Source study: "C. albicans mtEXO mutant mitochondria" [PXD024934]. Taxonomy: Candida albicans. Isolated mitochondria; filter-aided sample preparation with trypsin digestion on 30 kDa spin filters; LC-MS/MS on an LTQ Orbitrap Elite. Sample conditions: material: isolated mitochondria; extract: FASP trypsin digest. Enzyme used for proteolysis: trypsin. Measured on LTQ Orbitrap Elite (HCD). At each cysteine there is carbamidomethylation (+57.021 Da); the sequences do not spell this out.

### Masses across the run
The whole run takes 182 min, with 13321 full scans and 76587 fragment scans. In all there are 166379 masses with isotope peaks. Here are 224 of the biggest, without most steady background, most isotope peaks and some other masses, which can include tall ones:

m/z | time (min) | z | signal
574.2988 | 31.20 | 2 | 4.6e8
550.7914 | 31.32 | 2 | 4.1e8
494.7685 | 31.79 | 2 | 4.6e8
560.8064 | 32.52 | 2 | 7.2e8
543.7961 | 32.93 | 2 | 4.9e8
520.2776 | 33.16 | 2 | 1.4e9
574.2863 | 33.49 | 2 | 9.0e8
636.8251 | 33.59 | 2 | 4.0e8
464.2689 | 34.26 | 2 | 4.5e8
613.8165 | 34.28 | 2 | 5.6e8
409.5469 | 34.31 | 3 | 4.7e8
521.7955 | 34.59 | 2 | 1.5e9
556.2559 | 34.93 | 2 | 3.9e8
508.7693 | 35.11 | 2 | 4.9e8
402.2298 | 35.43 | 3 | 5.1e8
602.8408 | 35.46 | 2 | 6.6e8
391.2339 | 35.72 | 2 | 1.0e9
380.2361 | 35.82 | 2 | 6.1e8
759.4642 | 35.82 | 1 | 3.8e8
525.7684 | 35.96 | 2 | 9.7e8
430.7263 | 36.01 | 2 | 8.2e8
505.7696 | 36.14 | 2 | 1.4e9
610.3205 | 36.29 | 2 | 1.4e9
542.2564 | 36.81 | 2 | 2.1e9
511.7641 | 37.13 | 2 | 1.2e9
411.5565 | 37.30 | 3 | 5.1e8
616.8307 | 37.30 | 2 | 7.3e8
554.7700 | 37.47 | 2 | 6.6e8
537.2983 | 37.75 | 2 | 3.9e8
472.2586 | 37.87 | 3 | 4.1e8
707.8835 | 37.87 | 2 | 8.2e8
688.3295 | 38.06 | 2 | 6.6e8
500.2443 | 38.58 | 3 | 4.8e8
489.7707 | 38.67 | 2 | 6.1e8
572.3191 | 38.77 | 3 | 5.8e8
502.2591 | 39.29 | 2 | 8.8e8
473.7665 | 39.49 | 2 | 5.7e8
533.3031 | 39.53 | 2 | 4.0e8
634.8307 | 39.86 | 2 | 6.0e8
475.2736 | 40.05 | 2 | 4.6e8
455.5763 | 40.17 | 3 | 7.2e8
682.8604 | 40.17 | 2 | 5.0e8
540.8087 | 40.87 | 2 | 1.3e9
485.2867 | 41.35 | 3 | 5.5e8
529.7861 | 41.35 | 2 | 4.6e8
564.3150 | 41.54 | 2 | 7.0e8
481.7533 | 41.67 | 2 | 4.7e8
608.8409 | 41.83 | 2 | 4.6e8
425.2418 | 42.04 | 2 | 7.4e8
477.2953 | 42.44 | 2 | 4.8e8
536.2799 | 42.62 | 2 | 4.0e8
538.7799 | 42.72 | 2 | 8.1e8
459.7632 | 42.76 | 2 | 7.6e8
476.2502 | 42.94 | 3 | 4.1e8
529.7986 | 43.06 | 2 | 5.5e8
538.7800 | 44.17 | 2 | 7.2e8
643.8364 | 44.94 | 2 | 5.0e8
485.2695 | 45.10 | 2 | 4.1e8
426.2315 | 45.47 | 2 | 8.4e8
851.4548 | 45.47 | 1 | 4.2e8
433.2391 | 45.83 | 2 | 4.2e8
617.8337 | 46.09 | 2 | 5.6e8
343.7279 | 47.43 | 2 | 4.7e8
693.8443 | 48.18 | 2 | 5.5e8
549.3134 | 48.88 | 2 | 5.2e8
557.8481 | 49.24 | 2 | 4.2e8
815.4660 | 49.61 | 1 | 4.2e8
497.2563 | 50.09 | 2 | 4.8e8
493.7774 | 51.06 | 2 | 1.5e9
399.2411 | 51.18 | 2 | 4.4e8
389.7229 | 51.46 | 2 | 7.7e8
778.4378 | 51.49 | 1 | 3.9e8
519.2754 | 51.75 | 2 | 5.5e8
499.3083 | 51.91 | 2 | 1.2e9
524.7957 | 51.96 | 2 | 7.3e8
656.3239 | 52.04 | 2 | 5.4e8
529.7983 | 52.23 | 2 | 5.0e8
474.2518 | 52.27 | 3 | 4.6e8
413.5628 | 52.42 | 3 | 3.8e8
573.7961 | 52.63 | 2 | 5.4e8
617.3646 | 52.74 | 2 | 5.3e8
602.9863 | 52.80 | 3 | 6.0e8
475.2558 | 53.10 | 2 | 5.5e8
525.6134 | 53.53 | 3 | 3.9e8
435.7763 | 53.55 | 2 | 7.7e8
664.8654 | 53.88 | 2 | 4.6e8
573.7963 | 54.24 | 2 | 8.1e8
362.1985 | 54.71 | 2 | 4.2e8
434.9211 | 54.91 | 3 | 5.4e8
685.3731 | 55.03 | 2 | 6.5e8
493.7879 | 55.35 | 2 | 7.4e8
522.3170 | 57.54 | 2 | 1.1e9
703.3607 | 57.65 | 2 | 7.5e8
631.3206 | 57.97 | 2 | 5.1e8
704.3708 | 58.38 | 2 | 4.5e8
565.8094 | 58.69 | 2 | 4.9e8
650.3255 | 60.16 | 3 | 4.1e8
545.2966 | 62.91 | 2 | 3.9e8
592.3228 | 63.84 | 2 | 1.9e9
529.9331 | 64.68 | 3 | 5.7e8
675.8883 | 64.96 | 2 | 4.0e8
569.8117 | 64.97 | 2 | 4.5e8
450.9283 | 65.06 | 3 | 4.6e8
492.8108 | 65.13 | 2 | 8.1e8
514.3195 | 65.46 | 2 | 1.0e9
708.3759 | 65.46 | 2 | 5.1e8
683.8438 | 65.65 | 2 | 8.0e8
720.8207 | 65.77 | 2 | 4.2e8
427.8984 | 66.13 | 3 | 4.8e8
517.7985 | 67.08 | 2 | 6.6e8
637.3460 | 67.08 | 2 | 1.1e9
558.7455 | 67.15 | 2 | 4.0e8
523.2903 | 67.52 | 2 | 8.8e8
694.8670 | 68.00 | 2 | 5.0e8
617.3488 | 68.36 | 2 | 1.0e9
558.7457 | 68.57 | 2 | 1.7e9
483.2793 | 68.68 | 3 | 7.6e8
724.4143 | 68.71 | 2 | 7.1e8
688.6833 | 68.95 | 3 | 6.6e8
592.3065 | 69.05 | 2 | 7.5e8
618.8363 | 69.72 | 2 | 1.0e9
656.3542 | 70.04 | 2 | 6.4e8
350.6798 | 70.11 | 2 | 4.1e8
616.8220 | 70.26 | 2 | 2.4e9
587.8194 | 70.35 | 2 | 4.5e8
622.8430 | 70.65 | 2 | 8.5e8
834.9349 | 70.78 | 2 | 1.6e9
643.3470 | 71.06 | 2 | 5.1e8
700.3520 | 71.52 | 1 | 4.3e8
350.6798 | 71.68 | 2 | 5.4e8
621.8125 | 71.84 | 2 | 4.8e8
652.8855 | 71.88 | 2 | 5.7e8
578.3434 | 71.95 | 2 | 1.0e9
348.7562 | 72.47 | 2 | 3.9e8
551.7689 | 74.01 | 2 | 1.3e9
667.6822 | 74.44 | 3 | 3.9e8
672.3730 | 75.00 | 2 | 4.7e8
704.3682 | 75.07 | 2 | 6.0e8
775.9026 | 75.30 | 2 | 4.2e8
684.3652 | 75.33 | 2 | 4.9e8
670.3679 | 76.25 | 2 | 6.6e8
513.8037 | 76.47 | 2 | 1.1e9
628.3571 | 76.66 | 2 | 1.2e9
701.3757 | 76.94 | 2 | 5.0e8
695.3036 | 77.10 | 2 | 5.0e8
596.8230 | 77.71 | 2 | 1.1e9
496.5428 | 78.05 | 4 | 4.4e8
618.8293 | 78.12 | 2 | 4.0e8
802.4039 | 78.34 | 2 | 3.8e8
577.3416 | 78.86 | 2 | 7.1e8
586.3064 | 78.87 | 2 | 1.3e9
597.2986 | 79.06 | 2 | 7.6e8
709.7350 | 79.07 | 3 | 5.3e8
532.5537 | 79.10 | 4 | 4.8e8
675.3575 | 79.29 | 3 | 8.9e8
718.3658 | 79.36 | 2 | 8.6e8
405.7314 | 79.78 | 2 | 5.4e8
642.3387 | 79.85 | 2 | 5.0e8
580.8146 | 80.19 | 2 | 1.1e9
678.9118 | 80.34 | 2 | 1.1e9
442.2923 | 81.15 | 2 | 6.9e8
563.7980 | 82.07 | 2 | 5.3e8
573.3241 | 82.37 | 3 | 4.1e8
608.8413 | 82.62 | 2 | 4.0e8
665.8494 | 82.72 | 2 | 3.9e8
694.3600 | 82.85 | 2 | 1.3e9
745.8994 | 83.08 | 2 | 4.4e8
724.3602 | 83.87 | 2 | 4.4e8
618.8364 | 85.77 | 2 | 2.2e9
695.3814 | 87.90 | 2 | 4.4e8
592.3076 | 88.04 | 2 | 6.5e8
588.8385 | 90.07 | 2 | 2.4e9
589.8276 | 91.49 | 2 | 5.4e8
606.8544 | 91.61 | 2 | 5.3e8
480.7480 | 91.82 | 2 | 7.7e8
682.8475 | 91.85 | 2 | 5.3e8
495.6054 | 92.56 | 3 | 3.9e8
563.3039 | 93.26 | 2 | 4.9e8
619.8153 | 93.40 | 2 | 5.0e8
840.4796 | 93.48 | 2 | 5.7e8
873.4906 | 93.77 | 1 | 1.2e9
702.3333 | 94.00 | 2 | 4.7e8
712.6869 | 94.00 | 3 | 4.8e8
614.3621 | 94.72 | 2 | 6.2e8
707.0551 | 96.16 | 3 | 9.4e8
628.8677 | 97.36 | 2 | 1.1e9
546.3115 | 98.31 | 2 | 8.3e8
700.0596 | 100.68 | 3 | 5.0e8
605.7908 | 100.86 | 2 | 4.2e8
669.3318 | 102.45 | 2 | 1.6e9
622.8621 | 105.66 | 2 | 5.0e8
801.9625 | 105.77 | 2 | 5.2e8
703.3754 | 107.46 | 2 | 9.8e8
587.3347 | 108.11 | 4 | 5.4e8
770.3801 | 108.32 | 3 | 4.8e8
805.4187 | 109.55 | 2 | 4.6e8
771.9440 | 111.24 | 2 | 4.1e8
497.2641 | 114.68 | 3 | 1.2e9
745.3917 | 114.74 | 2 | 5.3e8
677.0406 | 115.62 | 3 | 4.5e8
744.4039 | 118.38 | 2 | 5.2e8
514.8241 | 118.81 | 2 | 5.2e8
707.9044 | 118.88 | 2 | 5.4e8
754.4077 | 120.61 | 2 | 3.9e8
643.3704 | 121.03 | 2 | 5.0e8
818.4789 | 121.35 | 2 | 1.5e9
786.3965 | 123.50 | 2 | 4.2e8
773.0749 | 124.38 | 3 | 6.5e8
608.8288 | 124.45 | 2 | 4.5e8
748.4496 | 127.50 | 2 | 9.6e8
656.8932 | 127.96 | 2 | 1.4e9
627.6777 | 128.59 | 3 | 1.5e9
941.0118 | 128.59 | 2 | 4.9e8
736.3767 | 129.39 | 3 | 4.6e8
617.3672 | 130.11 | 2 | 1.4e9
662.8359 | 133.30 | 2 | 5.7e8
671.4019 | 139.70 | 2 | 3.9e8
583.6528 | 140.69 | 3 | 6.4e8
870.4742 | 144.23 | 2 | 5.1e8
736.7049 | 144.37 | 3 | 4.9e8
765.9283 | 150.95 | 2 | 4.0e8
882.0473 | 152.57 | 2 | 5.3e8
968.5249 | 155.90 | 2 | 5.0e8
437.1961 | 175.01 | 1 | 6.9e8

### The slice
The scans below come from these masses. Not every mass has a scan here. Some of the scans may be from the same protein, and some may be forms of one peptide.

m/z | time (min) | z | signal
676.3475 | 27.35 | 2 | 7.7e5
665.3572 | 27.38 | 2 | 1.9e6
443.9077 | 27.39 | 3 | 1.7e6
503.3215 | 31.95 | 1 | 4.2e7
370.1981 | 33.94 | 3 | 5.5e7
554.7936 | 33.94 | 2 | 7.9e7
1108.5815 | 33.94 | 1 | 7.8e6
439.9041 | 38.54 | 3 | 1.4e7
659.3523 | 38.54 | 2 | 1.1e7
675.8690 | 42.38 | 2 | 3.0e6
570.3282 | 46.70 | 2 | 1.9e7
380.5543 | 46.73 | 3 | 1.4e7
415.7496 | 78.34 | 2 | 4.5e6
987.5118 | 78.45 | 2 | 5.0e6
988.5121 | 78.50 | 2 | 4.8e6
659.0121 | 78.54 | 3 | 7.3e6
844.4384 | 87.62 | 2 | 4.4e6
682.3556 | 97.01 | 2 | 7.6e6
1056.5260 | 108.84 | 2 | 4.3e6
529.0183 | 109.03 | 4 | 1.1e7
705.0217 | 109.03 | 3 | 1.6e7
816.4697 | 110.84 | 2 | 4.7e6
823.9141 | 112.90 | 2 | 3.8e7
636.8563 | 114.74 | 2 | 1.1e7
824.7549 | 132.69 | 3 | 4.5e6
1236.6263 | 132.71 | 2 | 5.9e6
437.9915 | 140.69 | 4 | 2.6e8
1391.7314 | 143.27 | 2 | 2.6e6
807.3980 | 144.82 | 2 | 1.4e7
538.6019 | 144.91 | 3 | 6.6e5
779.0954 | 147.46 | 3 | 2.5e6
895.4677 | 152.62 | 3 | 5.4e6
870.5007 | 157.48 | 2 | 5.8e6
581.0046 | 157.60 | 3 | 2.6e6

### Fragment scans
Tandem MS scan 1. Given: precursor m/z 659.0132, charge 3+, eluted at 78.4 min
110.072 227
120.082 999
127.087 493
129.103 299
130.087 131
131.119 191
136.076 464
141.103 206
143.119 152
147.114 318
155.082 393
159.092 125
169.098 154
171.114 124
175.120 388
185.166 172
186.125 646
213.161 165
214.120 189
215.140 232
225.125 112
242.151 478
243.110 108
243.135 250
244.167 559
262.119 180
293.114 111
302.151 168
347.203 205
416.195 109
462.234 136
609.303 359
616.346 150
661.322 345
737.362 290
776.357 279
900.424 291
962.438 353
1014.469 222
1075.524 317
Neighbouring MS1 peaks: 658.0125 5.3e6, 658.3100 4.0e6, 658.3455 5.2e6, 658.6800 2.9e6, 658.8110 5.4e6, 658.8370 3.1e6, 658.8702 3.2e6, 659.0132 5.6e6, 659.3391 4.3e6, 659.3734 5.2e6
First choice: NNLYSHSTITNINLVDR at M+1 (30%)
Fragment assignments: 175.12 y1, 616.35 y5, 243.14 y4-NH3(2+), 110.07 Imm-H, 136.08 Imm-Y

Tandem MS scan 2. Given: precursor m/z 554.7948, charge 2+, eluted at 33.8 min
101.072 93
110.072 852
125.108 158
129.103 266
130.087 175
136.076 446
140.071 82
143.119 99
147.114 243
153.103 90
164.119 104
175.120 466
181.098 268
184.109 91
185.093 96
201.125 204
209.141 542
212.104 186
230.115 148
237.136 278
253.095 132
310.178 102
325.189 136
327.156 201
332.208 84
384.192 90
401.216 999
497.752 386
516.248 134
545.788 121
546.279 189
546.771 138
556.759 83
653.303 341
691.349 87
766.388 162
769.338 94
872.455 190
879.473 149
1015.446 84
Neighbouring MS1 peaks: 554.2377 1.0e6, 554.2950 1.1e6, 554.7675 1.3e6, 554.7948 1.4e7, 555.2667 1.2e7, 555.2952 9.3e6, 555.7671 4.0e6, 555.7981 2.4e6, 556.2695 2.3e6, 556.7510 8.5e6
First choice: QTLIHDPER (90%)
Fragment assignments: 175.12 y1, 401.22 y3, 516.25 y4, 653.30 y5, 327.16 y5(2+), 766.39 y6, 879.47 y7, 230.12 b2, 384.19 y3-NH3, 212.10 b2-H2O, 325.19 b3-H2O, 691.35 b6-NH3, 101.07 a1, 545.79 prec-H2O(2+), 546.28 prec-NH3(2+), 253.10 internal-HD, 110.07 Imm-H

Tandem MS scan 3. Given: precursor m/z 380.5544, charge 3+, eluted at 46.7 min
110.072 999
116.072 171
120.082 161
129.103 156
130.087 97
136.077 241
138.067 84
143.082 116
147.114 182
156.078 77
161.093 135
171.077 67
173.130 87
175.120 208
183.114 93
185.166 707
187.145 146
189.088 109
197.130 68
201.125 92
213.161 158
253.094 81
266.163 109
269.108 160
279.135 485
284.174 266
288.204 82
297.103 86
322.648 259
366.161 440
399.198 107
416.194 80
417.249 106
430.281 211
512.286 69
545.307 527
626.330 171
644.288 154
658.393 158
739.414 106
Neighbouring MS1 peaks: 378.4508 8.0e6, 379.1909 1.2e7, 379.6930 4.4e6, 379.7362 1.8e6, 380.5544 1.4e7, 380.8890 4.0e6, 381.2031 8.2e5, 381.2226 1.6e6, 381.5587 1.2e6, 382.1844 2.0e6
First choice: VLSTLNIDHK (99%)
Fragment assignments: 147.11 y1, 284.17 y2, 399.20 y3, 512.29 y4, 626.33 y5, 739.41 y6, 213.16 b2, 129.10 y1-H2O, 130.09 y1-NH3, 266.16 y2-H2O, 185.17 a2, 110.07 Imm-H

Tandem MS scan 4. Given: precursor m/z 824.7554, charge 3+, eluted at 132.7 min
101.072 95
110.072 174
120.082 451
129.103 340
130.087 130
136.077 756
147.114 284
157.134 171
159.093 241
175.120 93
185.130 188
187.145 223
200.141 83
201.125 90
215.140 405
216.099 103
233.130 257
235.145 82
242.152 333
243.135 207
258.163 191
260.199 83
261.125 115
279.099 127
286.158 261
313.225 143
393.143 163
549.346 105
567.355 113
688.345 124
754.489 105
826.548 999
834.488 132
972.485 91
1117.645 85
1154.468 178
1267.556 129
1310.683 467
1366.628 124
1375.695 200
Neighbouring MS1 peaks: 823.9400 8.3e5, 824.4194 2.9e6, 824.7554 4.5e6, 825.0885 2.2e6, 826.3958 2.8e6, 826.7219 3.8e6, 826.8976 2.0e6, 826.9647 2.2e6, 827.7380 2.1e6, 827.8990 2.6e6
First choice: IESSTTTNANNYDLLFNEALIK at M+1 (55%)
Fragment assignments: 147.11 y1, 260.20 y2, 187.15 y3(2+), 243.14 b2, 129.10 y1-H2O, 130.09 y1-NH3, 215.14 a2, 393.14 internal-NYD, 120.08 Imm-F, 136.08 Imm-Y

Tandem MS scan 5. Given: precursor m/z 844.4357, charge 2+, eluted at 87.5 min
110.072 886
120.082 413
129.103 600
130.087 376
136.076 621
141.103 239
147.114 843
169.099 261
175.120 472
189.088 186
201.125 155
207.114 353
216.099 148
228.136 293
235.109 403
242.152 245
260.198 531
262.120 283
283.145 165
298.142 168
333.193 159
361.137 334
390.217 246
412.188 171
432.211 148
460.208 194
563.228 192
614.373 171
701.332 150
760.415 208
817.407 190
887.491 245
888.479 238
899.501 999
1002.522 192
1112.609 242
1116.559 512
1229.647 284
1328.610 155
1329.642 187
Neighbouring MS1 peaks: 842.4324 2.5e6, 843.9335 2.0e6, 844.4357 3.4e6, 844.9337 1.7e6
First choice: LTTAYVYQLTGESNK (30%)
Fragment assignments: 147.11 y1, 129.10 y1-H2O, 130.09 y1-NH3, 460.21 y4-NH3, 136.08 Imm-Y

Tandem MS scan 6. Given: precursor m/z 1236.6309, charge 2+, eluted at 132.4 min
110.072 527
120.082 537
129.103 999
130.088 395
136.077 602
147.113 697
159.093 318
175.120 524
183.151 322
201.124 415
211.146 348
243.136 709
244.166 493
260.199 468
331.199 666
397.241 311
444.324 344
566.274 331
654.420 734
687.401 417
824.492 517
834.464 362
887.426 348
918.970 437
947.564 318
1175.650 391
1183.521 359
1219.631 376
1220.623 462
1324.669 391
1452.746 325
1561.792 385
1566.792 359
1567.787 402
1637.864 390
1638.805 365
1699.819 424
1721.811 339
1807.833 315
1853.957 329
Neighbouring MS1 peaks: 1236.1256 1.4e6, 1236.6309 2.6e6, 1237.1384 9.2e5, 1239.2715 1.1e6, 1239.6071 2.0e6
First choice: IESSTTTNANNYDLLFNEALIK at M+1 (90%) or IESSTTTN(+0.98)ANNYDLLFNEALIK (5%)
Either deamidation, or the instrument picked a heavier isotope.
Fragment assignments, taking the likeliest candidate: 147.11 y1, 260.20 y2, 444.32 y4, 687.40 y6, 834.46 y7, 947.56 y8, 1175.65 y10, 1452.75 y12, 1566.79 y13, 1637.86 y14, 243.14 b2, 129.10 y1-H2O, 130.09 y1-NH3, 887.43 b9-H2O, 120.08 Imm-F, 136.08 Imm-Y, 1567.79 y13 iso1

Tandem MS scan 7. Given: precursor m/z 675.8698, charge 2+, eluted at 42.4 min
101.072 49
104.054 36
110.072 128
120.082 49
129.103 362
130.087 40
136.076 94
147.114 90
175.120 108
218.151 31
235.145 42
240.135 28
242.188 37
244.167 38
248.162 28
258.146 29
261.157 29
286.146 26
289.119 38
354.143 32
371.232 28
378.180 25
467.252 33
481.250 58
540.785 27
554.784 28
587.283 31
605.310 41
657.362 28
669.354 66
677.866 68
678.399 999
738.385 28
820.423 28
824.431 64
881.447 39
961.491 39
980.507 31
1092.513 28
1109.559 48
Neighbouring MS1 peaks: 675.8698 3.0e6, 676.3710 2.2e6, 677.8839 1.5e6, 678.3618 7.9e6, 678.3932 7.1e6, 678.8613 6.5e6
First choice: LKEVSYQLENK (99%)
Fragment assignments: 147.11 y1, 261.16 y2, 881.45 y7, 980.51 y8, 1109.56 y9, 242.19 b2, 371.23 b3, 129.10 y1-H2O, 130.09 y1-NH3, 1092.51 y9-NH3, 101.07 Imm-Q, 136.08 Imm-Y

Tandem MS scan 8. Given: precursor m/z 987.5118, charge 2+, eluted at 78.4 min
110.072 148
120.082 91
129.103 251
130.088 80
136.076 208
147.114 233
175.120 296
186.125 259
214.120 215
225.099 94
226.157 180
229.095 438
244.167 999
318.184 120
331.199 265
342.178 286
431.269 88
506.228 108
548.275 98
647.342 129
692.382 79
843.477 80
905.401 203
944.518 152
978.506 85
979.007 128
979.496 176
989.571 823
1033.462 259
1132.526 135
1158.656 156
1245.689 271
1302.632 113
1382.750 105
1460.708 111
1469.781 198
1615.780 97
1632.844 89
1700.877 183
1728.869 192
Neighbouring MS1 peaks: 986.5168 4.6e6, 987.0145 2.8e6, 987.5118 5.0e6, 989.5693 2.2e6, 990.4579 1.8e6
First choice: NNLYSHSTITNINLVDR (99%)
Fragment assignments: 175.12 y1, 843.48 y7, 944.52 y8, 1158.66 y10, 1245.69 y11, 1382.75 y12, 1469.78 y13, 1632.84 y14, 229.10 b2, 342.18 b3, 978.51 prec-H2O(2+), 979.01 prec-NH3(2+), 110.07 Imm-H, 136.08 Imm-Y

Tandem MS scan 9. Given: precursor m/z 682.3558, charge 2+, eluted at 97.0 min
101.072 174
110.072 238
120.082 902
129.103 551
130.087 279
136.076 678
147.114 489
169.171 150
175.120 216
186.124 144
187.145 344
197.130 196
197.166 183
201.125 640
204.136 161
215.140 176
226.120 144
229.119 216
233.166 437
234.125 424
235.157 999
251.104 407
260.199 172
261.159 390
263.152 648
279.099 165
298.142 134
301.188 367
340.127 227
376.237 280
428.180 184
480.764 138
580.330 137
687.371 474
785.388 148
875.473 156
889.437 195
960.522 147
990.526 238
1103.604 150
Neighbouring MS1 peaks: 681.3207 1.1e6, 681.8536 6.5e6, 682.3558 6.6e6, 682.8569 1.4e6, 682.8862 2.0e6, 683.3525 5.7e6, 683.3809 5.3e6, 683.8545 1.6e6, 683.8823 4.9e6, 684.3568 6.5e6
First choice: IFNVSYEYLSK at M+1 (45%)
Fragment assignments: 147.11 y1, 889.44 y7, 261.16 b2, 129.10 y1-H2O, 130.09 y1-NH3, 233.17 a2, 120.08 Imm-F, 136.08 Imm-Y

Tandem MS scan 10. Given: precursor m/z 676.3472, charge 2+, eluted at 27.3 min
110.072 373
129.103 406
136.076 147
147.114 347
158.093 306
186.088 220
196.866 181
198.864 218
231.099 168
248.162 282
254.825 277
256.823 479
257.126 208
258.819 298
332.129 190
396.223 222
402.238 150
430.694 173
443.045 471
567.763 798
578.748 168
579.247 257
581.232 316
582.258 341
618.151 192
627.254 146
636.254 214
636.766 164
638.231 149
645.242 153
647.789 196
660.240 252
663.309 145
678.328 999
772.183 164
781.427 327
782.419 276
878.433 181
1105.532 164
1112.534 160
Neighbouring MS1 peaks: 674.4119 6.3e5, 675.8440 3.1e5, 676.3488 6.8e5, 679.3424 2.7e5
First choice: NAAALEASKPETK + a sodium ion in place of a proton (+21.982 Da) (site open) (90%)
Fragment assignments: 147.11 y1, 248.16 y2, 186.09 b2, 257.13 b3, 663.31 b7, 878.43 b9, 129.10 y1-H2O, 158.09 a2

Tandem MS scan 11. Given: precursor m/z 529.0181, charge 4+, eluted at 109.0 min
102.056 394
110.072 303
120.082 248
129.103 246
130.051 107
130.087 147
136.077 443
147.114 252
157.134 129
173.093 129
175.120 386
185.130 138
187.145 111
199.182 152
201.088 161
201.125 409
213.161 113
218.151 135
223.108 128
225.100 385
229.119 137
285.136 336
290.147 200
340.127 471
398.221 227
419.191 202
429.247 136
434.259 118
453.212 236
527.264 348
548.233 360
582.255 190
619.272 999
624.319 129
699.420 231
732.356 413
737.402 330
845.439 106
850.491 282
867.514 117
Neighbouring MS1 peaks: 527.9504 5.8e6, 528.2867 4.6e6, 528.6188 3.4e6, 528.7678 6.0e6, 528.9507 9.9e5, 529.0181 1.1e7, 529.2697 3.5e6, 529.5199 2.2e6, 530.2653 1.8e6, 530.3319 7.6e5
First choice: SHDIEEGSNYLSHLLQAAK at M+1 (90%)
Fragment assignments: 147.11 y1, 218.15 y2, 867.51 y8, 434.26 y8(2+), 225.10 b2, 340.13 b3, 453.21 b4, 582.26 b5, 129.10 y1-H2O, 130.09 y1-NH3, 201.13 y2-NH3, 850.49 y8-NH3, 102.06 Imm-E, 110.07 Imm-H, 136.08 Imm-Y

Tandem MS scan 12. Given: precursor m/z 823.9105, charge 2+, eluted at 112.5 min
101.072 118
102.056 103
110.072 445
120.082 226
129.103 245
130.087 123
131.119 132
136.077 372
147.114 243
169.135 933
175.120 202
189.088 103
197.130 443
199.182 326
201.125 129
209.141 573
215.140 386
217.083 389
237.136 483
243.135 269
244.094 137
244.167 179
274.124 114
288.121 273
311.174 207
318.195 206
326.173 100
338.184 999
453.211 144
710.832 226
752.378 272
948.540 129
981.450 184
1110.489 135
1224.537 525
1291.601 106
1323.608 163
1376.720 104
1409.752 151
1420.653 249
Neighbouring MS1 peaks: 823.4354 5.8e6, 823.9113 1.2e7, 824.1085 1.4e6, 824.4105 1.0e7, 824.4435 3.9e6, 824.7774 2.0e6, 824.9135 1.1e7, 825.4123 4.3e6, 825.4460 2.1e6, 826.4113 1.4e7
First choice: LLPVNENDWIDYR (90%)
Fragment assignments: 175.12 y1, 338.18 y2, 453.21 y3, 752.38 y5, 981.45 y7, 1110.49 y8, 1224.54 y9, 1323.61 y10, 1420.65 y11, 710.83 y11(2+), 199.18 a2, 311.17 internal-PVN, 102.06 Imm-E, 136.08 Imm-Y

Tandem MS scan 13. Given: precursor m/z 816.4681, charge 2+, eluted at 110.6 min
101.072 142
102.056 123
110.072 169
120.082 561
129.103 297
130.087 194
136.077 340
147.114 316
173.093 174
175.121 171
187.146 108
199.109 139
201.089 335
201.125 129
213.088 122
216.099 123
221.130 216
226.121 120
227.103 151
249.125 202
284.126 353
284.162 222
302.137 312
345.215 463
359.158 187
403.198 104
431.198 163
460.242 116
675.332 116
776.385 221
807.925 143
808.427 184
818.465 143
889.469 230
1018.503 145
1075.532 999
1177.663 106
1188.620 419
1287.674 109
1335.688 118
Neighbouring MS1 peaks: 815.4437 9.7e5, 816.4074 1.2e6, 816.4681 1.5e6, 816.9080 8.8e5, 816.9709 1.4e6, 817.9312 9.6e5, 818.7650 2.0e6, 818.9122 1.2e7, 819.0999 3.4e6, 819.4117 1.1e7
First choice: LSTLNTTQTLALLDK (60%)
Fragment assignments: 147.11 y1, 201.13 b2, 129.10 y1-H2O, 130.09 y1-NH3, 284.16 b3-H2O, 101.07 Imm-Q

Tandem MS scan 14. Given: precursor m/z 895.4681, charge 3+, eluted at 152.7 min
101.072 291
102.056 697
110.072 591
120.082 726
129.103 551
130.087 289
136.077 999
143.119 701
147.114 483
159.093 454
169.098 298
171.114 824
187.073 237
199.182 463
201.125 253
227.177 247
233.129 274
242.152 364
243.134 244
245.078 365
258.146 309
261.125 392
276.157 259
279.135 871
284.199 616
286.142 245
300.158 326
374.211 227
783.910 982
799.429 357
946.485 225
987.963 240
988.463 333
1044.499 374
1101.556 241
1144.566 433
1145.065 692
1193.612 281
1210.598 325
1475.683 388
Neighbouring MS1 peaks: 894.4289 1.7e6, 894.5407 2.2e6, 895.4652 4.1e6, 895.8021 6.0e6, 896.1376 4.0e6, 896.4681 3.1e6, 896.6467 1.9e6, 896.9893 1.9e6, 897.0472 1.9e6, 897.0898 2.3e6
First choice: LGILSLLDEESRLPAGNDESWIEK (90%)
Fragment assignments: 147.11 y1, 276.16 y2, 987.96 y17(2+), 1044.50 y18(2+), 1144.57 y20(2+), 171.11 b2, 284.20 b3, 129.10 y1-H2O, 130.09 y1-NH3, 258.15 y2-H2O, 143.12 a2, 102.06 Imm-E, 159.09 Imm-W, 988.46 y17(2+) iso1, 1145.07 y20(2+) iso1

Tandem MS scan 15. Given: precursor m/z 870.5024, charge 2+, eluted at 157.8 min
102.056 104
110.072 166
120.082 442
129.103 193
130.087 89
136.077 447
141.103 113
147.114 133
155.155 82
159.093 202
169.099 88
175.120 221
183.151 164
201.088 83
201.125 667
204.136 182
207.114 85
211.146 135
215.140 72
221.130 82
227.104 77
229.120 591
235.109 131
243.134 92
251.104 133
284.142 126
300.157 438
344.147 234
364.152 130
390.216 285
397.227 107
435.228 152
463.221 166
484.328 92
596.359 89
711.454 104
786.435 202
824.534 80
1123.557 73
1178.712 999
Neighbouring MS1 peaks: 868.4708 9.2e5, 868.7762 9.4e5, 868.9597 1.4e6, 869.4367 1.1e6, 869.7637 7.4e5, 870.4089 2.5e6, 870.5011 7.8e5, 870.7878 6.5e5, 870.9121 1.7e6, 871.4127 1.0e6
First choice: VEAYVPAWLNLPVIR (99%)
Fragment assignments: 175.12 y1, 484.33 y4, 711.45 y6, 824.53 y7, 1178.71 y10, 229.12 b2, 300.16 b3, 463.22 b4, 201.13 a2, 435.23 a4, 141.10 internal-PA-CO, 169.10 internal-PA, 183.15 internal-LP-CO, 201.09 internal-EA, 207.11 internal-AY-CO, 211.15 internal-LP, 235.11 internal-AY, 364.15 internal-EAY, 102.06 Imm-E, 136.08 Imm-Y, 159.09 Imm-W

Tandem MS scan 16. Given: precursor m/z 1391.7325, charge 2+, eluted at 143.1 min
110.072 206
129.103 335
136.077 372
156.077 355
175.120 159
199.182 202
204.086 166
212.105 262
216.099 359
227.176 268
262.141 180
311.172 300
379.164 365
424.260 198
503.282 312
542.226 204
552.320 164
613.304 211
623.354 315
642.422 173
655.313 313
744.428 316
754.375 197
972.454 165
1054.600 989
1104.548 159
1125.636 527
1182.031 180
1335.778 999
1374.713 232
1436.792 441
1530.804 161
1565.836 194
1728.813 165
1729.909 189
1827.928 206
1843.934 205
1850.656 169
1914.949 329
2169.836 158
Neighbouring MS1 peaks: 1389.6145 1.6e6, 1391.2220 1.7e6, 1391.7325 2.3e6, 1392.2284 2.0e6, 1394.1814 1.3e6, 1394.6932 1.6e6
First choice: LISQYYVADYETPIAPNVLQAVADK at M+1 (90%)
Fragment assignments: 262.14 y2, 503.28 y5, 744.43 y7, 1054.60 y10, 1125.64 y11, 1335.78 y13, 1436.79 y14, 1565.84 y15, 1843.93 y17, 1914.95 y18, 227.18 b2, 129.10 y1-H2O, 424.26 b4-H2O, 199.18 a2, 212.11 internal-PN, 216.10 internal-SQ, 311.17 internal-PNV, 379.16 internal-SQY, 542.23 internal-SQYY, 623.35 internal-PNVLQA, 136.08 Imm-Y

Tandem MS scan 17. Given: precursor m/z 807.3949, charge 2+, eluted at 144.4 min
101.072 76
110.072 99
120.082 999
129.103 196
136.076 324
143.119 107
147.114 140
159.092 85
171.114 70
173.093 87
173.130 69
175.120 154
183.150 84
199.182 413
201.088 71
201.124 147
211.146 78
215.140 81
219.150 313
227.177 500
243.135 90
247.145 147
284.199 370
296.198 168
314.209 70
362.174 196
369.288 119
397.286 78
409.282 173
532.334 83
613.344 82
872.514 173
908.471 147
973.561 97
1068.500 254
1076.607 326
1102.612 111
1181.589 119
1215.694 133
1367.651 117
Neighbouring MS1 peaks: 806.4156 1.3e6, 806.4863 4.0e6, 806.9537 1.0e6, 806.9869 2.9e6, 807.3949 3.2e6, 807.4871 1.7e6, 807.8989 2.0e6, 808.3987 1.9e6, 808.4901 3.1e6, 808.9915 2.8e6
First choice: FVDALCFNDLIMR (99%)
Fragment assignments: 175.12 y1, 532.33 y4, 908.47 y7, 1068.50 y8, 1181.59 y9, 1367.65 y11, 247.15 b2, 362.17 b3, 219.15 a2, 120.08 Imm-F
Probably mixed in: ILGIIETPISSDLLK/2 at m/z 806.49, with 147.11 y1, 227.18 b2, 284.20 b3, 397.29 b4, 872.51 y8, 973.56 y9, 1102.61 y10, 1215.69 y11

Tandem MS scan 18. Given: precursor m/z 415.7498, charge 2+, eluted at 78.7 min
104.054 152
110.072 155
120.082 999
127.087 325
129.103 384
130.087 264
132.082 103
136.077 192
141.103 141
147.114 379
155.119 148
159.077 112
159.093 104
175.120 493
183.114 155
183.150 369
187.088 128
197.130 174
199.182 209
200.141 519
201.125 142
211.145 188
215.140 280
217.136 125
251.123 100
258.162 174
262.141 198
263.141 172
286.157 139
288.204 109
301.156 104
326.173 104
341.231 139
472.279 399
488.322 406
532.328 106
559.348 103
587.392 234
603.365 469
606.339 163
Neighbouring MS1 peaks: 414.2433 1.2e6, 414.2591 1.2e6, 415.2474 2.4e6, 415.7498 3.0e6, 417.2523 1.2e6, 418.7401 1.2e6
First choice: NIALRPF (45%) or FPLPIDK at M+1 (15%)
Different peptides fit this precursor.
Fragment assignments, taking the likeliest candidate: 263.14 y2, 532.33 y4, 603.37 y5, 200.14 a2, 341.23 internal-ALR, 120.08 Imm-F

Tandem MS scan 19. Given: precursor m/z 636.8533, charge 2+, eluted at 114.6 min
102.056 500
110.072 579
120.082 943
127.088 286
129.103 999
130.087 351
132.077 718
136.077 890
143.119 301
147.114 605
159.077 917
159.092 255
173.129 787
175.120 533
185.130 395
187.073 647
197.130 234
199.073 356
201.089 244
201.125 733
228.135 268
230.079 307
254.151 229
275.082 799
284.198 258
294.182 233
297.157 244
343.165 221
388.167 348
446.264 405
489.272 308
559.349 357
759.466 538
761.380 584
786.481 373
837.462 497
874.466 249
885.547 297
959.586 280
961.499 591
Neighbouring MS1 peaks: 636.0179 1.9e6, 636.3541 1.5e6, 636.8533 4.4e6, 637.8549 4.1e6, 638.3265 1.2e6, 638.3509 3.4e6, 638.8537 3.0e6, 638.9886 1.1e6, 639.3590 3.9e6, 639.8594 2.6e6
First choice: NCLVALINLDK (99%)
Fragment assignments: 147.11 y1, 489.27 y4, 786.48 y7, 885.55 y8, 275.08 b2, 388.17 b3, 129.10 y1-H2O, 130.09 y1-NH3

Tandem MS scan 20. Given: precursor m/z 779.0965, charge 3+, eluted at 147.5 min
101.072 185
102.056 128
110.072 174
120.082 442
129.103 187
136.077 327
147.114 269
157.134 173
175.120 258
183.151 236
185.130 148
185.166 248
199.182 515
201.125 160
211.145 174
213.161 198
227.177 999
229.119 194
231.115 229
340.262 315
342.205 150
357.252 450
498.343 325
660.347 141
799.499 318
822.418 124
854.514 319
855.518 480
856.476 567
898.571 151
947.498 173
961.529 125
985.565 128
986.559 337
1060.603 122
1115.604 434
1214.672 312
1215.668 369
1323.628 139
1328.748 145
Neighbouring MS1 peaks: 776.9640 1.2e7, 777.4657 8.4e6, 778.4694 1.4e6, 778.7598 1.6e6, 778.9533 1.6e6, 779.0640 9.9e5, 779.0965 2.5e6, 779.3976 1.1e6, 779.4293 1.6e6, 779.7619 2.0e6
First choice: ASQVVHAELSGEDLVSELLPIK at M+1 (90%)
Fragment assignments: 147.11 y1, 357.25 y3, 799.50 y7, 898.57 y8, 822.42 b8, 1323.63 b13, 129.10 y1-H2O, 101.07 Imm-Q, 102.06 Imm-E, 110.07 Imm-H

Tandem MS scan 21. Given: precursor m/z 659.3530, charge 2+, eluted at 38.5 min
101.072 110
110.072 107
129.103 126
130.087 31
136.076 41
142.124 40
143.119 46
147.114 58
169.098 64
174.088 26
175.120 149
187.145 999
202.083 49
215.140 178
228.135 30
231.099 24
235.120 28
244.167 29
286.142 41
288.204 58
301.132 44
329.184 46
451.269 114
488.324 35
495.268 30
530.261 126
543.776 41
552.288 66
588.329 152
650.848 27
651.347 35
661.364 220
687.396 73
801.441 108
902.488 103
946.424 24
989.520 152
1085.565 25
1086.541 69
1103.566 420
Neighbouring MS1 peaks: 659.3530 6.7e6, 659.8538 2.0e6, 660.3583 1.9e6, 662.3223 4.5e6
First choice: TINSTNVHYIR (99%)
Fragment assignments: 175.12 y1, 288.20 y2, 451.27 y3, 588.33 y4, 687.40 y5, 801.44 y6, 902.49 y7, 989.52 y8, 495.27 y8(2+), 1103.57 y9, 552.29 y9(2+), 215.14 b2, 329.18 b3, 1085.57 y9-H2O, 1086.54 y9-NH3, 543.78 y9-NH3(2+), 187.15 a2, 174.09 internal-NS-CO, 202.08 internal-NS, 228.14 internal-IN, 301.13 internal-HY, 110.07 Imm-H, 136.08 Imm-Y

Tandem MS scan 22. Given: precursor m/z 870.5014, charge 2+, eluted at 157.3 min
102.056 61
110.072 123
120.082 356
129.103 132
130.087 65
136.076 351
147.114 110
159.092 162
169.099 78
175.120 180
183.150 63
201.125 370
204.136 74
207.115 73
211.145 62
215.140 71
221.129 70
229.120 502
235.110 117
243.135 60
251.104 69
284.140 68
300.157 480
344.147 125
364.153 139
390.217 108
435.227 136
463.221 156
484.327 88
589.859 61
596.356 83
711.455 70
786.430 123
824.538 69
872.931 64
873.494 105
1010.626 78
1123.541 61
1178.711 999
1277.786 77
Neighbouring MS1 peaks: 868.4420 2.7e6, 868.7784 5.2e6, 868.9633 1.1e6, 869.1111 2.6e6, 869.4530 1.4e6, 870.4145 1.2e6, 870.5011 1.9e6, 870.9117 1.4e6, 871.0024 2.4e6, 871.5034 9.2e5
Same precursor as scan 15. Recurring here: that scan's b2, b3, b4, y1, y4, y6, y7 and y10.
First choice: VEAYVPAWLNLPVIR (99%)
Fragment assignments: 175.12 y1, 484.33 y4, 711.46 y6, 824.54 y7, 1010.63 y8, 1178.71 y10, 589.86 y10(2+), 1277.79 y11, 229.12 b2, 300.16 b3, 463.22 b4, 201.13 a2, 435.23 a4, 169.10 internal-PA, 183.15 internal-LP-CO, 207.12 internal-AY-CO, 211.15 internal-LP, 235.11 internal-AY, 364.15 internal-EAY, 102.06 Imm-E, 136.08 Imm-Y, 159.09 Imm-W

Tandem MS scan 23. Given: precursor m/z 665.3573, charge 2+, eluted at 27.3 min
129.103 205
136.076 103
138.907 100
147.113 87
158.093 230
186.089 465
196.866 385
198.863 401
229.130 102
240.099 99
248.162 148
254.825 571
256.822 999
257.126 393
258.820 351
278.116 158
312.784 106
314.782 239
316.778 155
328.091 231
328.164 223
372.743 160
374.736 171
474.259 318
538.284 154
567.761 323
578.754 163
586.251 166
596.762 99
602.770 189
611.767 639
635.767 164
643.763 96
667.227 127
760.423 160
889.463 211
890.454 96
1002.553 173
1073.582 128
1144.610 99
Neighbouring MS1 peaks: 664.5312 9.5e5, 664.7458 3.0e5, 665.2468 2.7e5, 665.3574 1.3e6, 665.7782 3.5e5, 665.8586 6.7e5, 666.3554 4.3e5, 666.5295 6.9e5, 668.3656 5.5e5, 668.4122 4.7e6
Against scan 10, this peptide measures about 21.98 Da lighter. Recurring here: scan 10's b2, b3, y1 and y2.
First choice: NAAALEASKPETK (99%)
Fragment assignments: 147.11 y1, 248.16 y2, 474.26 y4, 760.42 y7, 889.46 y8, 1002.55 y9, 1073.58 y10, 186.09 b2, 257.13 b3, 328.16 b4, 129.10 y1-H2O, 240.10 b3-NH3, 158.09 a2, 229.13 a3

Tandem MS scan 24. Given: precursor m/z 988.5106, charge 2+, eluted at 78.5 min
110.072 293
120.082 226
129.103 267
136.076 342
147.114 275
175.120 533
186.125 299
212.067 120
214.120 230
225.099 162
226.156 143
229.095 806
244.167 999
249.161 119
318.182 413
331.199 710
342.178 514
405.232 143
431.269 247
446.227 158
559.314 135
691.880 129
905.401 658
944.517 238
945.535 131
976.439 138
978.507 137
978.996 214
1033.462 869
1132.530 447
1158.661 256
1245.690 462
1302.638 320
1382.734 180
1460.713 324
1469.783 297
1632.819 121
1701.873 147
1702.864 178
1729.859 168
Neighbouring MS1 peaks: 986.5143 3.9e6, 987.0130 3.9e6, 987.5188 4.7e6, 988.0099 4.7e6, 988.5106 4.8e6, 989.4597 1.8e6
First choice: NNLYSHSTITNINLVDR at M+2 (99%)
Fragment assignments: 175.12 y1, 944.52 y8, 1158.66 y10, 1245.69 y11, 1382.73 y12, 691.88 y12(2+), 1469.78 y13, 1632.82 y14, 229.10 b2, 342.18 b3, 212.07 b2-NH3, 978.51 prec-H2O(2+), 979.00 prec-NH3(2+), 110.07 Imm-H, 136.08 Imm-Y

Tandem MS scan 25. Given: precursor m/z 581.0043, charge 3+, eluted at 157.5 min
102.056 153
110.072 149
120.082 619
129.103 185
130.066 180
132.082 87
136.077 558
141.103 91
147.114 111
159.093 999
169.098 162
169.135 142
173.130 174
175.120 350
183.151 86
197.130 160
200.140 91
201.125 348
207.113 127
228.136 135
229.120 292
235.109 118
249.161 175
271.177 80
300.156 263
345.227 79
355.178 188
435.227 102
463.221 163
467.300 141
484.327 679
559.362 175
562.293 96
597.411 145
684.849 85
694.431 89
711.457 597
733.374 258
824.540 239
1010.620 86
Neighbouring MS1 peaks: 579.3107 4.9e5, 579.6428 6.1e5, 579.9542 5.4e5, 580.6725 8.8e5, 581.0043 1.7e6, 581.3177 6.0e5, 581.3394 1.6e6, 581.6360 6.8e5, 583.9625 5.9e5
First choice: VEAYVPAWLNLPVIR at M+1 (99%)
Fragment assignments: 175.12 y1, 484.33 y4, 597.41 y5, 711.46 y6, 824.54 y7, 1010.62 y8, 229.12 b2, 300.16 b3, 463.22 b4, 562.29 b5, 271.18 y2-NH3, 467.30 y4-NH3, 694.43 y6-NH3, 201.13 a2, 435.23 a4, 141.10 internal-PA-CO, 169.10 internal-PA, 169.14 internal-VP-CO, 197.13 internal-VP, 200.14 internal-LN-CO, 207.11 internal-AY-CO, 228.14 internal-LN, 235.11 internal-AY, 355.18 internal-PAW, 102.06 Imm-E, 136.08 Imm-Y, 159.09 Imm-W

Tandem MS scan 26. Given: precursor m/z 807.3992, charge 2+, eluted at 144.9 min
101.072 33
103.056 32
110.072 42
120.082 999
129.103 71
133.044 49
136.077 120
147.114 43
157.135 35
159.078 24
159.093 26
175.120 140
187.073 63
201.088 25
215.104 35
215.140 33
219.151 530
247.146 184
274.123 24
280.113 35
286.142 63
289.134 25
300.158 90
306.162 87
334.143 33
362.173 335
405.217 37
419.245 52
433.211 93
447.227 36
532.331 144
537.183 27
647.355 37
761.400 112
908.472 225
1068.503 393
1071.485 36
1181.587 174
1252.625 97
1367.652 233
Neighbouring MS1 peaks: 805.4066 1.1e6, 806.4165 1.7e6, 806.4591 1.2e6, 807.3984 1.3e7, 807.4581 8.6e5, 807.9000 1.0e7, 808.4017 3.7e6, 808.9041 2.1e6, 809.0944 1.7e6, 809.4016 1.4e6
The same precursor as scan 17. Recurring here: that scan's b2, b3, y1, y4, y7, y8, y9 and y11.
First choice: FVDALCFNDLIMR (99%)
Fragment assignments: 175.12 y1, 306.16 y2, 419.25 y3, 532.33 y4, 647.36 y5, 761.40 y6, 908.47 y7, 1068.50 y8, 1181.59 y9, 1252.63 y10, 1367.65 y11, 247.15 b2, 362.17 b3, 433.21 b4, 289.13 y2-NH3, 219.15 a2, 405.22 a4, 159.08 internal-DA-CO, 187.07 internal-DA, 215.10 internal-VD, 274.12 internal-LC, 286.14 internal-VDA, 300.16 internal-DAL, 537.18 internal-CFND, 120.08 Imm-F, 133.04 Imm-C(cam)

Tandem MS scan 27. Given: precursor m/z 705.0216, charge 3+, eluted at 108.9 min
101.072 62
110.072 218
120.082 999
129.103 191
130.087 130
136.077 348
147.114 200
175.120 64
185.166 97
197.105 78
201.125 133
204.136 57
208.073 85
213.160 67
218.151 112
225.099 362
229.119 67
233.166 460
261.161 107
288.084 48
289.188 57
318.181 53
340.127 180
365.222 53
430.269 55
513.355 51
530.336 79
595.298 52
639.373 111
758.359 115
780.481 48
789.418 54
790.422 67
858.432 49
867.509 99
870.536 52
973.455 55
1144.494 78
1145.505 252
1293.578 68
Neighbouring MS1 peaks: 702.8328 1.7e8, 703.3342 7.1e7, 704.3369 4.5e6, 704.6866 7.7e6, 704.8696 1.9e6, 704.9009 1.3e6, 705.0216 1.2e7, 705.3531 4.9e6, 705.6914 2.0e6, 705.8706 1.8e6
First choice: SHDIEEGSNYLSHLLQAAK at M+1 (90%)
Fragment assignments: 147.11 y1, 218.15 y2, 289.19 y3, 530.34 y5, 780.48 y7, 867.51 y8, 225.10 b2, 340.13 b3, 129.10 y1-H2O, 130.09 y1-NH3, 201.13 y2-NH3, 197.11 a2, 101.07 Imm-Q, 110.07 Imm-H, 136.08 Imm-Y

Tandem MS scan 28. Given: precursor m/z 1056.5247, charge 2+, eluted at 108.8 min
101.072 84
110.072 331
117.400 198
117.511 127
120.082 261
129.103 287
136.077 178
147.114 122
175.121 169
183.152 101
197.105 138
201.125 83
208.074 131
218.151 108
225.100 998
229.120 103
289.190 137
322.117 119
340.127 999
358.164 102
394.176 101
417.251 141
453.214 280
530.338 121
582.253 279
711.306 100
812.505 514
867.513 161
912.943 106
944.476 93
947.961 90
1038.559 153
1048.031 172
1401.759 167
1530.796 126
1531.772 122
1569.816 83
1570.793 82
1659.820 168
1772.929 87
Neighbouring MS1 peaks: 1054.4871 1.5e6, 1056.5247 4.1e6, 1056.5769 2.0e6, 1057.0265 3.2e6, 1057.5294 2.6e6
First choice: SHDIEEGSNYLSHLLQAAK (99%)
Fragment assignments: 147.11 y1, 218.15 y2, 289.19 y3, 417.25 y4, 530.34 y5, 867.51 y8, 1401.76 y13, 1530.80 y14, 1659.82 y15, 1772.93 y16, 944.48 y17(2+), 225.10 b2, 340.13 b3, 453.21 b4, 582.25 b5, 711.31 b6, 947.96 b17(2+), 129.10 y1-H2O, 201.13 y2-NH3, 322.12 b3-H2O, 197.11 a2, 1048.03 prec-NH3(2+), 229.12 internal-DI, 358.16 internal-DIE, 101.07 Imm-Q, 110.07 Imm-H, 136.08 Imm-Y

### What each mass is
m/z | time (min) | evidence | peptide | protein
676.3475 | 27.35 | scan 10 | NAAALEASKPETK, carrying a sodium ion in place of a proton (+21.982 Da) at an undetermined site | MYO2
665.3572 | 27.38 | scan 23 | NAAALEASKPETK | MYO2
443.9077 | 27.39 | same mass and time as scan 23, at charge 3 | NAAALEASKPETK | MYO2
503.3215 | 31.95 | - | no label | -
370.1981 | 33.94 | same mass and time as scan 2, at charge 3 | QTLIHDPER | HEM15
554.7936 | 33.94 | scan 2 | QTLIHDPER | HEM15
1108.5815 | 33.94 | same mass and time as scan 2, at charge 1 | QTLIHDPER | HEM15
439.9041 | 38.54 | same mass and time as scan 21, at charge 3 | TINSTNVHYIR | MYO2
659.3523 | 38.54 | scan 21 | TINSTNVHYIR | MYO2
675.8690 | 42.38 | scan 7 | LKEVSYQLENK | MYO2
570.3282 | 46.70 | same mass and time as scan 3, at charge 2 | VLSTLNIDHK | Signal recognition particle subunit SRP72 (A0A1D8PPX2)
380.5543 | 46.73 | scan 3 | VLSTLNIDHK | Signal recognition particle subunit SRP72 (A0A1D8PPX2)
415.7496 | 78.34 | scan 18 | NIALRPF (only a guess) | MYO2, if the peptide is right
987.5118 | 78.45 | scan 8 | NNLYSHSTITNINLVDR | Signal recognition particle subunit SRP72 (A0A1D8PPX2)
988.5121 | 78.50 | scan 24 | NNLYSHSTITNINLVDR at M+2 | Signal recognition particle subunit SRP72 (A0A1D8PPX2)
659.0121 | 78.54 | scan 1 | NNLYSHSTITNINLVDR at M+1 (only a guess) | Signal recognition particle subunit SRP72 (A0A1D8PPX2), if the peptide is right
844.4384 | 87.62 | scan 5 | LTTAYVYQLTGESNK (only a guess) | Signal recognition particle subunit SRP72 (A0A1D8PPX2), if the peptide is right
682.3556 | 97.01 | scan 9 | IFNVSYEYLSK at M+1 (only a guess) | Signal recognition particle subunit SRP72 (A0A1D8PPX2), if the peptide is right
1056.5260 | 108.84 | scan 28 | SHDIEEGSNYLSHLLQAAK | MYO2
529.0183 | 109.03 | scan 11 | SHDIEEGSNYLSHLLQAAK at M+1 | MYO2
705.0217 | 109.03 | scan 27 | SHDIEEGSNYLSHLLQAAK at M+1 | MYO2
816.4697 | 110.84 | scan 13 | LSTLNTTQTLALLDK (uncertain) | Signal recognition particle subunit SRP72 (A0A1D8PPX2), if the peptide is right
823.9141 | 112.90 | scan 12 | LLPVNENDWIDYR | HotDog ACOT-type domain-containing protein (Q5A5V8)
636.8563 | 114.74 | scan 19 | NCLVALINLDK | Signal recognition particle subunit SRP72 (A0A1D8PPX2)
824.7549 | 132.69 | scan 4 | IESSTTTNANNYDLLFNEALIK at M+1 (uncertain) | Signal recognition particle subunit SRP72 (A0A1D8PPX2), if the peptide is right
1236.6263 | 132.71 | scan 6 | IESSTTTNANNYDLLFNEALIK at M+1 | Signal recognition particle subunit SRP72 (A0A1D8PPX2)
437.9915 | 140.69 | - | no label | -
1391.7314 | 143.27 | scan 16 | LISQYYVADYETPIAPNVLQAVADK at M+1 | MYO2
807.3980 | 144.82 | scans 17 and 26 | FVDALCFNDLIMR | MYO2
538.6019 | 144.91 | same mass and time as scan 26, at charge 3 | FVDALCFNDLIMR | MYO2
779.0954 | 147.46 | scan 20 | ASQVVHAELSGEDLVSELLPIK at M+1 | Signal recognition particle subunit SRP72 (A0A1D8PPX2)
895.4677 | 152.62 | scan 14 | LGILSLLDEESRLPAGNDESWIEK | MYO2
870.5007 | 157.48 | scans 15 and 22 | VEAYVPAWLNLPVIR | MYO2
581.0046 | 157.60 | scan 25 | VEAYVPAWLNLPVIR at M+1 | MYO2

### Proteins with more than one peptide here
- Scans 3, 6, 8, 19, 20 and 24: 5 peptides of Signal recognition particle subunit SRP72 (CAALFM_C602470WA, A0A1D8PPX2). These scans cover residues 48-58, 169-190, 206-227, 266-282 and 347-356 of its 635 residues. Scans 1, 4, 5, 9 and 13 may belong here too.
- Scans 7, 10, 11, 14, 15, 16, 17, 21, 22, 23, 25, 26, 27 and 28: 8 peptides of Myosin 2 (MYO2, Q5AKW2). These scans cover residues 521-544, 618-630, 657-667, 935-945, 1373-1385, 1410-1428, 1458-1482 and 1519-1533 of its 1561 residues. Scan 18 may belong here too.